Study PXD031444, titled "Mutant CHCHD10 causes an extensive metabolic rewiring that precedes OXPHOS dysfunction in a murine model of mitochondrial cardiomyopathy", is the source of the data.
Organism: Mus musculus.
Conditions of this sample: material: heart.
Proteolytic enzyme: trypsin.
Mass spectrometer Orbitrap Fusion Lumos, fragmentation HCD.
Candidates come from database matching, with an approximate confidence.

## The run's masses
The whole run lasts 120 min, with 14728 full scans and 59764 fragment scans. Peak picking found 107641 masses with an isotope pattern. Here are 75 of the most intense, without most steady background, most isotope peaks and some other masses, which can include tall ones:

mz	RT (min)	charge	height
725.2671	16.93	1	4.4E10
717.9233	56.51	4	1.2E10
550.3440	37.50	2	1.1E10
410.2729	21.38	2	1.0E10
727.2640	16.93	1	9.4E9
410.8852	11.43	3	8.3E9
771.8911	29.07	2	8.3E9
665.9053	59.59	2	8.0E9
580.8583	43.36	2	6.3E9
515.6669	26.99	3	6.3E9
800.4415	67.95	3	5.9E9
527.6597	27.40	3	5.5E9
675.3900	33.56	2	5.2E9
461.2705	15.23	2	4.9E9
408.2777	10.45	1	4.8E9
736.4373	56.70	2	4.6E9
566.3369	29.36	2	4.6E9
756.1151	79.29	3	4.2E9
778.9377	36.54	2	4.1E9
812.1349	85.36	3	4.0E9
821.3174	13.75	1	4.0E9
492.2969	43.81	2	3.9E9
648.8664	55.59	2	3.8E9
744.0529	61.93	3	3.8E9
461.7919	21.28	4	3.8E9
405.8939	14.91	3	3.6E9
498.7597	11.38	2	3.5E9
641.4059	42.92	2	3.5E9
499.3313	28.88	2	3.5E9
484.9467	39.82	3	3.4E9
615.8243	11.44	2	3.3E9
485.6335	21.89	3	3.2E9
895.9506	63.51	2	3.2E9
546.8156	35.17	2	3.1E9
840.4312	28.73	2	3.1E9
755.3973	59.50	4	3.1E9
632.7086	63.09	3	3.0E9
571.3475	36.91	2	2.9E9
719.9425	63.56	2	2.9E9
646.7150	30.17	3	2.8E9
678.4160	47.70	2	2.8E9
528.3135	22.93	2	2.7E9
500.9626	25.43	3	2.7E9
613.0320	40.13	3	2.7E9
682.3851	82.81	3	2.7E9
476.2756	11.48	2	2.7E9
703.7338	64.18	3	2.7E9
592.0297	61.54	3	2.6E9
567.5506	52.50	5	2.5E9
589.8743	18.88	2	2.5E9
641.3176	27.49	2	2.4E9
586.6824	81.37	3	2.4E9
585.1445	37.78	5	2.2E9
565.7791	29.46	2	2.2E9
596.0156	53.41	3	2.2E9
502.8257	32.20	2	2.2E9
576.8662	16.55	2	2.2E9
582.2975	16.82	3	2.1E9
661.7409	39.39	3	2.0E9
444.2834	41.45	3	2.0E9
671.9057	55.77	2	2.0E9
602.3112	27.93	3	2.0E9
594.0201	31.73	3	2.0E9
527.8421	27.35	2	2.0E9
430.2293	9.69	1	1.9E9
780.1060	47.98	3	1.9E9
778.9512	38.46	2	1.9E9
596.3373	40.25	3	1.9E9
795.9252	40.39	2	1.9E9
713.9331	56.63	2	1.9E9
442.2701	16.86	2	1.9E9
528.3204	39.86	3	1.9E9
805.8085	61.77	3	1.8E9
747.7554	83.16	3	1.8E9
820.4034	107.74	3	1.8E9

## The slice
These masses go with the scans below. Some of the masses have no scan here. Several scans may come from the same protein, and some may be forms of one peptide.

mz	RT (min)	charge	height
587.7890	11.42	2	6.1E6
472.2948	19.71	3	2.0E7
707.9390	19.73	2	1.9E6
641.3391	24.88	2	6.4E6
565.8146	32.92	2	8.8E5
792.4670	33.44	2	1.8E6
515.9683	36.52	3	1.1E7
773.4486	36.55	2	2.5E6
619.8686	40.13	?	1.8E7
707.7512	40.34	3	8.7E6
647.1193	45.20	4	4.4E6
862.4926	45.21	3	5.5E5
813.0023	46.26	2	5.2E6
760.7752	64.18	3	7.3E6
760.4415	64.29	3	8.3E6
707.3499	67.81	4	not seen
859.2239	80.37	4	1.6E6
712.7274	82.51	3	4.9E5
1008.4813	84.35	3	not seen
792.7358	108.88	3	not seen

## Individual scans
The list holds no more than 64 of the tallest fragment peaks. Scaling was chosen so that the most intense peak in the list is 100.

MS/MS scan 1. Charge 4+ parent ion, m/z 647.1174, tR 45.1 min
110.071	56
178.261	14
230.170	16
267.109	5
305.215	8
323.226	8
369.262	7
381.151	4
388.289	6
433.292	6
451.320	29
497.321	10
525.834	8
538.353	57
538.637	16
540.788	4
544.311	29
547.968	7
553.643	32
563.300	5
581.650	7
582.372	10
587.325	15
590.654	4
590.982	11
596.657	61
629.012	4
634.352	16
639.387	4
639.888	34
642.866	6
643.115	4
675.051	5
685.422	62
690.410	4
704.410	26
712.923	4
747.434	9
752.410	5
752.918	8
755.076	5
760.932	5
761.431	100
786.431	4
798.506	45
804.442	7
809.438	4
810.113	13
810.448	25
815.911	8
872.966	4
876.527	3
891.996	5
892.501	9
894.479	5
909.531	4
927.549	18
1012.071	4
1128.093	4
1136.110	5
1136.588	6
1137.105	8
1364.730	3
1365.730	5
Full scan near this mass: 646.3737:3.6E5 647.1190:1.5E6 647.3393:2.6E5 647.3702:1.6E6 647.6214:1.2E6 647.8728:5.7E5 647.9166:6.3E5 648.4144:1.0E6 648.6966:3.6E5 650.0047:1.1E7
Peptide: [+304.2071]-K[+304.2071]QQGLDENHELFSK[+304.2071], probability 0.99
Peak annotations:
* 110.071 = imm. H
* 267.109 = internal HE
* 305.215 = cleaved tag
* 369.262 = b1²⁺
* 381.151 = internal ENH
* 433.292 = b2²⁺
* 451.320 = y1
* 497.321 = b3²⁺
* 525.834 = b4²⁺
* 538.353 = y2
* 553.643 = b9³⁺
* 582.372 = b5²⁺
* 596.657 = b10³⁺
* 634.352 = b11³⁺
* 639.888 = b6²⁺
* 642.866 = parent-NH3⁴⁺
* 643.115 = parent-NH3⁴⁺ iso1
* 685.422 = y3
* 704.410 = b7²⁺
* 752.918 = b8-NH3²⁺
* 761.431 = b8²⁺
* 798.506 = y4
* 894.479 = b10²⁺
* 909.531 = y5-H2O
* 927.549 = y5

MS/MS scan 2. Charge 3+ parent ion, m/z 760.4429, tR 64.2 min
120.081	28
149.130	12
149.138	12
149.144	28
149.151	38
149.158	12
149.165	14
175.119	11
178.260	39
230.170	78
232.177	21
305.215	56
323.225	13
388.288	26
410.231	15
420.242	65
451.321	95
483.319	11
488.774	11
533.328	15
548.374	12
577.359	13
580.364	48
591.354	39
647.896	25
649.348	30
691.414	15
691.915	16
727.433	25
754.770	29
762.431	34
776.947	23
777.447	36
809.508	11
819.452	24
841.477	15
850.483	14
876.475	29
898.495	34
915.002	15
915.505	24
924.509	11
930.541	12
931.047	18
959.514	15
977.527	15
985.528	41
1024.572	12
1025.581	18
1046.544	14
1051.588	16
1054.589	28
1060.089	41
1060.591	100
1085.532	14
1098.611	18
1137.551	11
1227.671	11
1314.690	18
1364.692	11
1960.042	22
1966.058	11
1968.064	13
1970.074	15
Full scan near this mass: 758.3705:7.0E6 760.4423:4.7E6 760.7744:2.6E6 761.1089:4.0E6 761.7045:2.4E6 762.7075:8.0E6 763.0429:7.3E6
Peptide: [+304.2071]-DLK[+304.2071]SELSGNFEK[+304.2071], probability 0.99
Peak annotations:
* 120.081 = imm. F
* 305.215 = cleaved tag
* 420.242 = b1
* 451.321 = y1
* 483.319 = b3²⁺
* 533.328 = b2
* 580.364 = y2
* 591.354 = b5²⁺
* 647.896 = b6²⁺
* 691.414 = b7²⁺
* 691.915 = b7²⁺ iso1
* 727.433 = y3
* 754.770 = parent-NH3³⁺
* 776.947 = b9²⁺
* 777.447 = b9²⁺ iso1
* 841.477 = y4
* 850.483 = b10²⁺
* 898.495 = y5
* 915.002 = b11²⁺
* 915.505 = b11²⁺ iso1
* 930.541 = y11²⁺
* 931.047 = y11²⁺ iso1
* 985.528 = y6
* 1098.611 = y7
* 1314.690 = y9

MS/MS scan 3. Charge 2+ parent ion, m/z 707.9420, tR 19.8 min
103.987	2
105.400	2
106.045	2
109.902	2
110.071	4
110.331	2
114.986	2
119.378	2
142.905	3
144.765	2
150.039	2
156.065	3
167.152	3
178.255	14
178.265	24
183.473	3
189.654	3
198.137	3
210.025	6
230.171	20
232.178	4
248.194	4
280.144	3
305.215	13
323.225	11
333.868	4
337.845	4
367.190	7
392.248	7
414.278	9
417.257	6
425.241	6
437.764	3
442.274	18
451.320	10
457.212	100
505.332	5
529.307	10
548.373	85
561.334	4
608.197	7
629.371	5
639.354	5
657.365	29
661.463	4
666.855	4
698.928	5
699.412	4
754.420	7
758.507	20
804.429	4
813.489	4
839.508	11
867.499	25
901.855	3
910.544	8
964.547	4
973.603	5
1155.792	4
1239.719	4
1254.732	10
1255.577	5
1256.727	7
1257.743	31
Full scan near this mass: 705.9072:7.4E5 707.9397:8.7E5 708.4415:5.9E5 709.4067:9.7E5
Peptide: [+304.2071]-HSQPIPK[+304.2071], probability 0.90
Peak annotations:
* 110.071 = imm. H
* 305.215 = cleaved tag
* 414.278 = a1
* 442.274 = b1
* 451.320 = y1
* 529.307 = b2
* 548.373 = y2
* 629.371 = a3
* 639.354 = b3-H2O
* 657.365 = b3
* 661.463 = y3
* 698.928 = parent-H2O²⁺
* 754.420 = b4
* 758.507 = y4
* 839.508 = a5
* 867.499 = b5
* 964.547 = b6
* 973.603 = y6

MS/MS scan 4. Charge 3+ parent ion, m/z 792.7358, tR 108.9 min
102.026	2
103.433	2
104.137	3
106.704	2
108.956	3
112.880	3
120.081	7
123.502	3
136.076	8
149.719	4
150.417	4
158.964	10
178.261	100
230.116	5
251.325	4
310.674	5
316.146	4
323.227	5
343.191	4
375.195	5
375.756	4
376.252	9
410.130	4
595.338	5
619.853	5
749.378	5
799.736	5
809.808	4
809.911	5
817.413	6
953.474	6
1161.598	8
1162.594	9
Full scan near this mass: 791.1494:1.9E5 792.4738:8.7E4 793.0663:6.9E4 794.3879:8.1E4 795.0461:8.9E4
Peptide: [+304.2071]-APM[+15.9949]EFGYVGIDSILEQMR, probability 0.60; alternatively something unlisted, probability 0.40
Peak annotations:
* 120.081 = imm. F
* 136.076 = imm. Y
* 376.252 = b1
* 749.378 = b4
* 953.474 = b6
* 1161.598 = y10
* 1162.594 = y10 iso1

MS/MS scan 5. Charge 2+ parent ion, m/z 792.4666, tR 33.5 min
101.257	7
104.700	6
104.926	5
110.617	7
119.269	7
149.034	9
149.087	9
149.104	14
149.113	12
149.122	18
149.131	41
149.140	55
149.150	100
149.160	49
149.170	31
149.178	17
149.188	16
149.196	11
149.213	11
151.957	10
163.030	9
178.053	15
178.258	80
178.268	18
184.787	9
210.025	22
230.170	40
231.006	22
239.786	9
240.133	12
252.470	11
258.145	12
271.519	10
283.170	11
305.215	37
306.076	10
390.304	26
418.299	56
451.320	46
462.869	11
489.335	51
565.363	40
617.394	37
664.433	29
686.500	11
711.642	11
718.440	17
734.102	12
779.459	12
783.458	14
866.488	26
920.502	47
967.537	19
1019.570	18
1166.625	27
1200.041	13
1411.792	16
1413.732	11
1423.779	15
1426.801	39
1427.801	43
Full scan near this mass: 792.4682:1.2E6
Peptide: [+304.2071]-LAQTSDVNK[+304.2071], probability 0.99
Peak annotations:
* 305.215 = cleaved tag
* 390.304 = a1
* 418.299 = b1
* 451.320 = y1
* 489.335 = b2
* 565.363 = y2
* 617.394 = b3
* 664.433 = y3
* 718.440 = b4
* 779.459 = y4
* 783.458 = parent-H2O²⁺
* 866.488 = y5
* 920.502 = b6
* 967.537 = y6
* 1019.570 = b7
* 1166.625 = y8

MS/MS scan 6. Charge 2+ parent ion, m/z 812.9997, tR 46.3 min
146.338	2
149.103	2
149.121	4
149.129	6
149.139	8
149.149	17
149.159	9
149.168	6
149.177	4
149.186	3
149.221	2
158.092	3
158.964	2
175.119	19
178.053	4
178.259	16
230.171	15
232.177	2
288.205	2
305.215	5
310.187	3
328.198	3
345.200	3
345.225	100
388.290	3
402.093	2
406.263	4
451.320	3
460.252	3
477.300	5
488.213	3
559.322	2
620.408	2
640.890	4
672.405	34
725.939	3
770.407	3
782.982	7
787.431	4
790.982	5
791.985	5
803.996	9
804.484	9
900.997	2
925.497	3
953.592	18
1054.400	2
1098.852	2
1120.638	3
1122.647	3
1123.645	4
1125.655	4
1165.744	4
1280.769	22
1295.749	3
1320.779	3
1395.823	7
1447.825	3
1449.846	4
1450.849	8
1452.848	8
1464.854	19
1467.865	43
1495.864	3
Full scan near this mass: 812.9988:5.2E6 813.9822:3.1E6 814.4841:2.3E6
Peptide: [+304.2071]-TK[+304.2071]DIVN[+0.9840]GLR, probability 0.99
Peak annotations:
* 158.092 = y1-NH3
* 175.119 = y1
* 288.205 = y2
* 305.215 = cleaved tag
* 328.198 = y3-NH3
* 345.225 = y3
* 406.263 = b1
* 460.252 = y4
* 559.322 = y5
* 640.890 = b6²⁺
* 672.405 = y6
* 725.939 = b8²⁺
* 770.407 = y7-NH3
* 787.431 = y7
* 803.996 = parent-H2O²⁺
* 804.484 = parent-NH3²⁺
* 953.592 = b3
* 1165.744 = b5
* 1280.769 = b6

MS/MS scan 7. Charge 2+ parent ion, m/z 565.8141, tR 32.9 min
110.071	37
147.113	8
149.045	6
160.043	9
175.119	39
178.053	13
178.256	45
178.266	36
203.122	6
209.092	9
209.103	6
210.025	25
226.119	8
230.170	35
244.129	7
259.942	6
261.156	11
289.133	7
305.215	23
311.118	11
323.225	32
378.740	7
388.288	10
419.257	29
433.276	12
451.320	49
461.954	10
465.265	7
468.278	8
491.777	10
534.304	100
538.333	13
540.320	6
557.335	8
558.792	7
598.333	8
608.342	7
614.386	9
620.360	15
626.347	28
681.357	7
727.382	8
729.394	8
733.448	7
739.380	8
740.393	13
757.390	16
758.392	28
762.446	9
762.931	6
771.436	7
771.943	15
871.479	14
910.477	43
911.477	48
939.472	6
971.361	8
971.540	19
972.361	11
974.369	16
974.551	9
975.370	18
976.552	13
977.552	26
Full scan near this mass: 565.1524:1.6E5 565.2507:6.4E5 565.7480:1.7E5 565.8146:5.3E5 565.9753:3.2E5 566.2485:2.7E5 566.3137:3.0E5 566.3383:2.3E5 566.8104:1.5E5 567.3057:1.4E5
Peptide: unassigned

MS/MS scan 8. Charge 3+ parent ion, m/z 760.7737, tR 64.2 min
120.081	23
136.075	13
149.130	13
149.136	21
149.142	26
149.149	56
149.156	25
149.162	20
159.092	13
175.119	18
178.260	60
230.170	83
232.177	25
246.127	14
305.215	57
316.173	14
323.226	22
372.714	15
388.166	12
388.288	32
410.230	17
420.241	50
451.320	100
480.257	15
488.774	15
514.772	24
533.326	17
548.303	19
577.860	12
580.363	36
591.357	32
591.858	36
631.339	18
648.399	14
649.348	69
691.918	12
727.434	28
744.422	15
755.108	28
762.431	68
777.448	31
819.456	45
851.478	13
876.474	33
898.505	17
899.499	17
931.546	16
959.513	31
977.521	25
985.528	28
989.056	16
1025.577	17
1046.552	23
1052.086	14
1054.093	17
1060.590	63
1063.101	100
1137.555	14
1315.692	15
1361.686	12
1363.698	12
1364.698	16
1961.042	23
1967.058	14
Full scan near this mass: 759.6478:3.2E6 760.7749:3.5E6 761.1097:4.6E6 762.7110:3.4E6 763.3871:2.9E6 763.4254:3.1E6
Peptide: [+304.2071]-DLK[+304.2071]SELSGNFEK[+304.2071] at M+1, probability 0.99
Peak annotations:
* 120.081 = imm. F
* 305.215 = cleaved tag
* 420.241 = b1
* 451.320 = y1
* 533.326 = b2
* 580.363 = y2
* 591.357 = b5²⁺
* 591.858 = b5²⁺ iso1
* 727.434 = y3
* 985.528 = y6

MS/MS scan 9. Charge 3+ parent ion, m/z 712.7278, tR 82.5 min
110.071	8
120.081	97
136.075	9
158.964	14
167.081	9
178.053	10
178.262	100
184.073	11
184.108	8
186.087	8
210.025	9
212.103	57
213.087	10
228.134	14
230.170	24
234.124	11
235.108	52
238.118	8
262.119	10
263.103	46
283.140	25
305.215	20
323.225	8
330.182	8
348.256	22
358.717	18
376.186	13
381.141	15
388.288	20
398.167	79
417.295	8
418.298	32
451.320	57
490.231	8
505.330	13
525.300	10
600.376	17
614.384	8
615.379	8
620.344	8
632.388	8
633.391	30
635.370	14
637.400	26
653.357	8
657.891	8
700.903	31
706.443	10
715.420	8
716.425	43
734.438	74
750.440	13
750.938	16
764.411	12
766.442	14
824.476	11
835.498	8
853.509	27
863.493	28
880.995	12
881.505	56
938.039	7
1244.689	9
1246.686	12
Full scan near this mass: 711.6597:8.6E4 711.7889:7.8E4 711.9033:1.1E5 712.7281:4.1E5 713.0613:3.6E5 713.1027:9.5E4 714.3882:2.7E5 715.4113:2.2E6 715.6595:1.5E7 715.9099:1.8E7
Peptide: DFINFVSDK[+304.2071]EWK[+304.2071], probability 0.99
Peak annotations:
* 120.081 = imm. F
* 235.108 = a2
* 263.103 = b2
* 305.215 = cleaved tag
* 376.186 = b3
* 451.320 = y1
* 490.231 = b4
* 635.370 = internal SDK[+304.2071]
* 637.400 = y2
* 700.903 = y6²⁺
* 734.438 = internal VSDK[+304.2071]
* 750.440 = y7²⁺
* 750.938 = y7²⁺ iso1
* 764.411 = internal SDK[+304.2071]E
* 766.442 = y3
* 880.995 = y9²⁺

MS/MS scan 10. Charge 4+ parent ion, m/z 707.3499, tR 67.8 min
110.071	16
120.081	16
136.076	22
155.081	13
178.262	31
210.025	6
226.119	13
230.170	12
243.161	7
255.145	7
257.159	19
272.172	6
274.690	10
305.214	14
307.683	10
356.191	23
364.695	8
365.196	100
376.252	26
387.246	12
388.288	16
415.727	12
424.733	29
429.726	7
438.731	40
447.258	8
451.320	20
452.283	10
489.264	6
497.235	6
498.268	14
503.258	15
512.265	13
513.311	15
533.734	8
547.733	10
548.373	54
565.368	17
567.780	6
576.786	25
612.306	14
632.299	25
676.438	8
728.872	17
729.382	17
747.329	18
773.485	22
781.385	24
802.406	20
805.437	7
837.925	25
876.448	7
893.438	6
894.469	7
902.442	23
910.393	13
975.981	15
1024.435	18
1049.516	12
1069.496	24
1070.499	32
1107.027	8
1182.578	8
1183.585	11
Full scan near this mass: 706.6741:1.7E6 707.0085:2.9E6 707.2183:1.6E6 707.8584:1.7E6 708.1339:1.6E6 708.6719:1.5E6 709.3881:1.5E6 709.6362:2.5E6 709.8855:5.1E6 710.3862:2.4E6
Peptide: [+304.2071]-AHTDFFEAFK[+304.2071]NYDESGSPR, probability 0.90
Peak annotations:
* 110.071 = imm. H
* 120.081 = imm. F
* 136.076 = imm. Y
* 255.145 = y2-NH3
* 257.159 = b2²⁺
* 272.172 = y2
* 305.214 = cleaved tag
* 307.683 = b3²⁺
* 356.191 = b4-H2O²⁺
* 365.196 = b4²⁺
* 376.252 = b1
* 429.726 = b5-H2O²⁺
* 438.731 = b5²⁺
* 503.258 = y5
* 512.265 = b6²⁺
* 513.311 = b2
* 567.780 = b7-H2O²⁺
* 576.786 = b7²⁺
* 612.306 = b8²⁺
* 632.299 = y6
* 728.872 = y10²⁺
* 729.382 = b4
* 747.329 = y7
* 802.406 = y11²⁺
* 837.925 = y12²⁺
* 876.448 = b5
* 893.438 = y13-H2O²⁺
* 902.442 = y13²⁺
* 910.393 = y8
* 975.981 = y14²⁺
* 1024.435 = y9
* 1049.516 = y15²⁺
* 1107.027 = y16²⁺

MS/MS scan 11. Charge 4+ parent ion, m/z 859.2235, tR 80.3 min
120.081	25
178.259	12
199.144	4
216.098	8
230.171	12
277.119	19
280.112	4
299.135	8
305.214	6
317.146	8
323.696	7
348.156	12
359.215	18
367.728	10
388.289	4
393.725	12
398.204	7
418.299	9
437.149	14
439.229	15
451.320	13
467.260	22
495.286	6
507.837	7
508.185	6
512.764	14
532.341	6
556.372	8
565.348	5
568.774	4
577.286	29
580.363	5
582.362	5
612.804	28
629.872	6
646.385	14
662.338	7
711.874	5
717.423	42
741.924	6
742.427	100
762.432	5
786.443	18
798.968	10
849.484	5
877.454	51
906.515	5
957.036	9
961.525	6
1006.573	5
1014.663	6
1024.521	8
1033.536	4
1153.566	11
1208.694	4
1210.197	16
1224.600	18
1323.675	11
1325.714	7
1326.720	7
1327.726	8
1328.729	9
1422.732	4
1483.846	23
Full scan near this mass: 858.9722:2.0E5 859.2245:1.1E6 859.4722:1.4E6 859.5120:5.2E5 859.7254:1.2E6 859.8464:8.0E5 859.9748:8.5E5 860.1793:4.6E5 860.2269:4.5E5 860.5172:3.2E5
Peptide: [+304.2071]-INNAC[+57.0215]FEAVVVTNTIPQEDK[+304.2071]MK[+304.2071], probability 0.99
Peak annotations:
* 120.081 = imm. F
* 199.144 = internal VV
* 216.098 = internal TN
* 277.119 = internal FE
* 299.135 = internal TNT-H2O
* 305.214 = cleaved tag
* 317.146 = internal TNT
* 348.156 = internal FEA
* 418.299 = b1
* 437.149 = internal C[+57.0215]FE
* 451.320 = y1
* 495.286 = y7³⁺
* 507.837 = y3²⁺
* 508.185 = internal AC[+57.0215]FE
* 532.341 = b2
* 565.348 = y4²⁺
* 582.362 = y2
* 629.872 = y5²⁺
* 646.385 = b3
* 717.423 = b4
* 742.427 = y7²⁺
* 798.968 = y8²⁺
* 849.484 = y9²⁺
* 877.454 = b5
* 906.515 = y10²⁺
* 957.036 = y11²⁺
* 1006.573 = y12²⁺
* 1014.663 = y3
* 1024.521 = b6
* 1033.536 = internal PQEDK[+304.2071]M
* 1153.566 = b7
* 1224.600 = b8
* 1323.675 = b9
* 1422.732 = b10
* 1483.846 = y7

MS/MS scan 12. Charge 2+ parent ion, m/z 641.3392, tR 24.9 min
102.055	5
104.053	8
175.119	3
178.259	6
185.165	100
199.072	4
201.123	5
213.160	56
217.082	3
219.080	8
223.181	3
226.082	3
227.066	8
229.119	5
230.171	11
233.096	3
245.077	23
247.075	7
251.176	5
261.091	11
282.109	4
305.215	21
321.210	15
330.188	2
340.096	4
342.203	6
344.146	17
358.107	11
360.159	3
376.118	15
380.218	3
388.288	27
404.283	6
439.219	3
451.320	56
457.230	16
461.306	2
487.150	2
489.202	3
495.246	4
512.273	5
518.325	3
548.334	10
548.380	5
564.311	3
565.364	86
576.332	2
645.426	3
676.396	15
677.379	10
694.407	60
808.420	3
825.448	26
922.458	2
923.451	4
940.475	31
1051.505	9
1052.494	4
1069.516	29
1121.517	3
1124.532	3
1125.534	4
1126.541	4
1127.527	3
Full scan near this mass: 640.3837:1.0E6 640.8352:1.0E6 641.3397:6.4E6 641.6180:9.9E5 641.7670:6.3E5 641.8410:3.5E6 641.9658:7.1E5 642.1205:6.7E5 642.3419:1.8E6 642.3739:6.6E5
Peptide: LVEDMENK[+304.2071], probability 0.99
Peak annotations:
* 102.055 = imm. E
* 104.053 = imm. M
* 185.165 = a2
* 201.123 = internal VE-CO
* 213.160 = b2
* 217.082 = internal ED-CO
* 219.080 = internal DM-CO
* 227.066 = internal ED-H2O
* 229.119 = internal VE
* 233.096 = internal ME-CO
* 245.077 = internal ED
* 247.075 = internal DM
* 261.091 = internal ME
* 305.215 = cleaved tag
* 342.203 = b3
* 344.146 = internal VED
* 358.107 = internal EDM-H2O
* 376.118 = internal EDM
* 439.219 = b4-H2O
* 451.320 = y1
* 457.230 = b4
* 548.334 = y2-NH3
* 565.364 = y2
* 676.396 = y3-H2O
* 677.379 = y3-NH3
* 694.407 = y3
* 808.420 = y4-NH3
* 825.448 = y4
* 922.458 = y5-H2O
* 923.451 = y5-NH3
* 940.475 = y5
* 1051.505 = y6-H2O
* 1052.494 = y6-NH3
* 1069.516 = y6

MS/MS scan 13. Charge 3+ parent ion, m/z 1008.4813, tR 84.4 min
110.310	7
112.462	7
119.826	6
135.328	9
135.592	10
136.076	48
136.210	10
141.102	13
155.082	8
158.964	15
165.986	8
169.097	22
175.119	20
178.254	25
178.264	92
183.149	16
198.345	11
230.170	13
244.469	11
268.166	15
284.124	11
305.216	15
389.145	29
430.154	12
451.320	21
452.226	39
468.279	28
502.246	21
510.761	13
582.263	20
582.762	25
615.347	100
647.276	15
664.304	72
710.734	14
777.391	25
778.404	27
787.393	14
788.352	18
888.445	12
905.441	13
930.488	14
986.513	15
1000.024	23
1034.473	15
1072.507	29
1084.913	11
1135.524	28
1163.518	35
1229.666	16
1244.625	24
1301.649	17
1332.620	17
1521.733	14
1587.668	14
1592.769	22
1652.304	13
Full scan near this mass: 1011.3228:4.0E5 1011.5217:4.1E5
Peptide: unidentified

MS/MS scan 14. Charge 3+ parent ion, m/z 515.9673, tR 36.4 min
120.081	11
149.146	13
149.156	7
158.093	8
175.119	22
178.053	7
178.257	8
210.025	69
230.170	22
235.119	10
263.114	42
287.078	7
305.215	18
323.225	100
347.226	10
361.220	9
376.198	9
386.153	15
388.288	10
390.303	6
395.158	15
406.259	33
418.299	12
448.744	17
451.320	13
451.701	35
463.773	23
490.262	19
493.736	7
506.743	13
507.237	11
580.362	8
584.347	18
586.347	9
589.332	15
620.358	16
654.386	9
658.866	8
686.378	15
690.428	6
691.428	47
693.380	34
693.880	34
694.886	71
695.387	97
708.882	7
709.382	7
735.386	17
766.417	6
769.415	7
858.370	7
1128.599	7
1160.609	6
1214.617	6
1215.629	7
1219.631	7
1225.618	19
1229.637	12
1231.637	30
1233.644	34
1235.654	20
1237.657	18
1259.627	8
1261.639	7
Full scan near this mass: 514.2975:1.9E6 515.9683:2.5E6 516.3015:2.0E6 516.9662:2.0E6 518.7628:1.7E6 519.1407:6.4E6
Peptide: [+304.2071]-ISDDK[+304.2071]FGR, probability 0.99
Peak annotations:
* 120.081 = imm. F
* 158.093 = y1-NH3
* 175.119 = y1
* 305.215 = cleaved tag
* 390.303 = a1
* 406.259 = y4²⁺
* 418.299 = b1
* 463.773 = y5²⁺
* 584.347 = b5²⁺
* 620.358 = b3
* 735.386 = b4
* 1128.599 = y7

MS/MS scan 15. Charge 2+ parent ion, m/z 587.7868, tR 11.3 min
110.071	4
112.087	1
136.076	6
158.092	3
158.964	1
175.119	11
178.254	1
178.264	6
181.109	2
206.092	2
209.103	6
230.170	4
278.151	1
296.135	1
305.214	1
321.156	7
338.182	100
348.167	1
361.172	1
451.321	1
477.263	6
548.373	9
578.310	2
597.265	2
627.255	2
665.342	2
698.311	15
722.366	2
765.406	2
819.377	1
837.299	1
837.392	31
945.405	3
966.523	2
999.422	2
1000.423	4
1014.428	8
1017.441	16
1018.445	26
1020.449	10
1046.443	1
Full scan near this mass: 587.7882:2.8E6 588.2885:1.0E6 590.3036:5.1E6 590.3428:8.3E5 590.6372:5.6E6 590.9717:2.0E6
Peptide: [+304.2071]-GDTSGDYR, probability 0.99
Peak annotations:
* 112.087 = imm. R-NH3
* 136.076 = imm. Y
* 158.092 = y1-NH3
* 175.119 = y1
* 305.214 = cleaved tag
* 321.156 = y2-NH3
* 338.182 = y2
* 477.263 = b2
* 578.310 = b3
* 597.265 = y5
* 665.342 = b4
* 698.311 = y6
* 722.366 = b5
* 819.377 = b6-H2O
* 837.392 = b6

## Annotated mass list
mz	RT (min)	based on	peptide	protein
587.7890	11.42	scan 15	[+304.2071]-GDTSGDYR	Anxa11 (or a close relative)
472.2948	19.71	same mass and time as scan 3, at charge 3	[+304.2071]-HSQPIPK[+304.2071]	Pir
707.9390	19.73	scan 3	[+304.2071]-HSQPIPK[+304.2071]	Pir
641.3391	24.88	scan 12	LVEDMENK[+304.2071]	Capzb
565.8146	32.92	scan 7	unknown	-
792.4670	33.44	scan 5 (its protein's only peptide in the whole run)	[+304.2071]-LAQTSDVNK[+304.2071]	Arhgap17 (rests on one peptide)
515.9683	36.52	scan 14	[+304.2071]-ISDDK[+304.2071]FGR	Arcn1
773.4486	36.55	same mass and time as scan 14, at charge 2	[+304.2071]-ISDDK[+304.2071]FGR	Arcn1
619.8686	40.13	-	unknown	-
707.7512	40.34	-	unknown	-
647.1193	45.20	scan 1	[+304.2071]-K[+304.2071]QQGLDENHELFSK[+304.2071]	a variant or close relative of Add3
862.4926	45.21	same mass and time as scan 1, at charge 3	[+304.2071]-K[+304.2071]QQGLDENHELFSK[+304.2071]	a variant or close relative of Add3
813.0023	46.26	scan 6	[+304.2071]-TK[+304.2071]DIVN[+0.9840]GLR	Capzb
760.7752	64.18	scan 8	[+304.2071]-DLK[+304.2071]SELSGNFEK[+304.2071] at M+1	Anxa11
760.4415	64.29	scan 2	[+304.2071]-DLK[+304.2071]SELSGNFEK[+304.2071]	Anxa11
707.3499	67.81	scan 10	[+304.2071]-AHTDFFEAFK[+304.2071]NYDESGSPR	Cops2
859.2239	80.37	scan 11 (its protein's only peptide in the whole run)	[+304.2071]-INNAC[+57.0215]FEAVVVTNTIPQEDK[+304.2071]MK[+304.2071]	Prps1 (rests on one peptide)
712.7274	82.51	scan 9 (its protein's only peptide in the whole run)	DFINFVSDK[+304.2071]EWK[+304.2071]	Tmx1 (rests on one peptide)
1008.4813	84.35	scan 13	unknown	-
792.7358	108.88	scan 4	[+304.2071]-APM[+15.9949]EFGYVGIDSILEQMR (uncertain)	Septin9, if the peptide is right

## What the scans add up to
- Scans 2, 8 and 15: 2 peptides of Annexin A11 (Anxa11, P97384). These scans cover residues 251-262 and 485-492 of its 503 residues. 1 of the peptides could also come from a close relative.
- Scans 6 and 12: 2 peptides of F-actin-capping protein subunit beta (Capzb, P47757). These scans cover residues 216-223 and 236-244 of its 277 residues.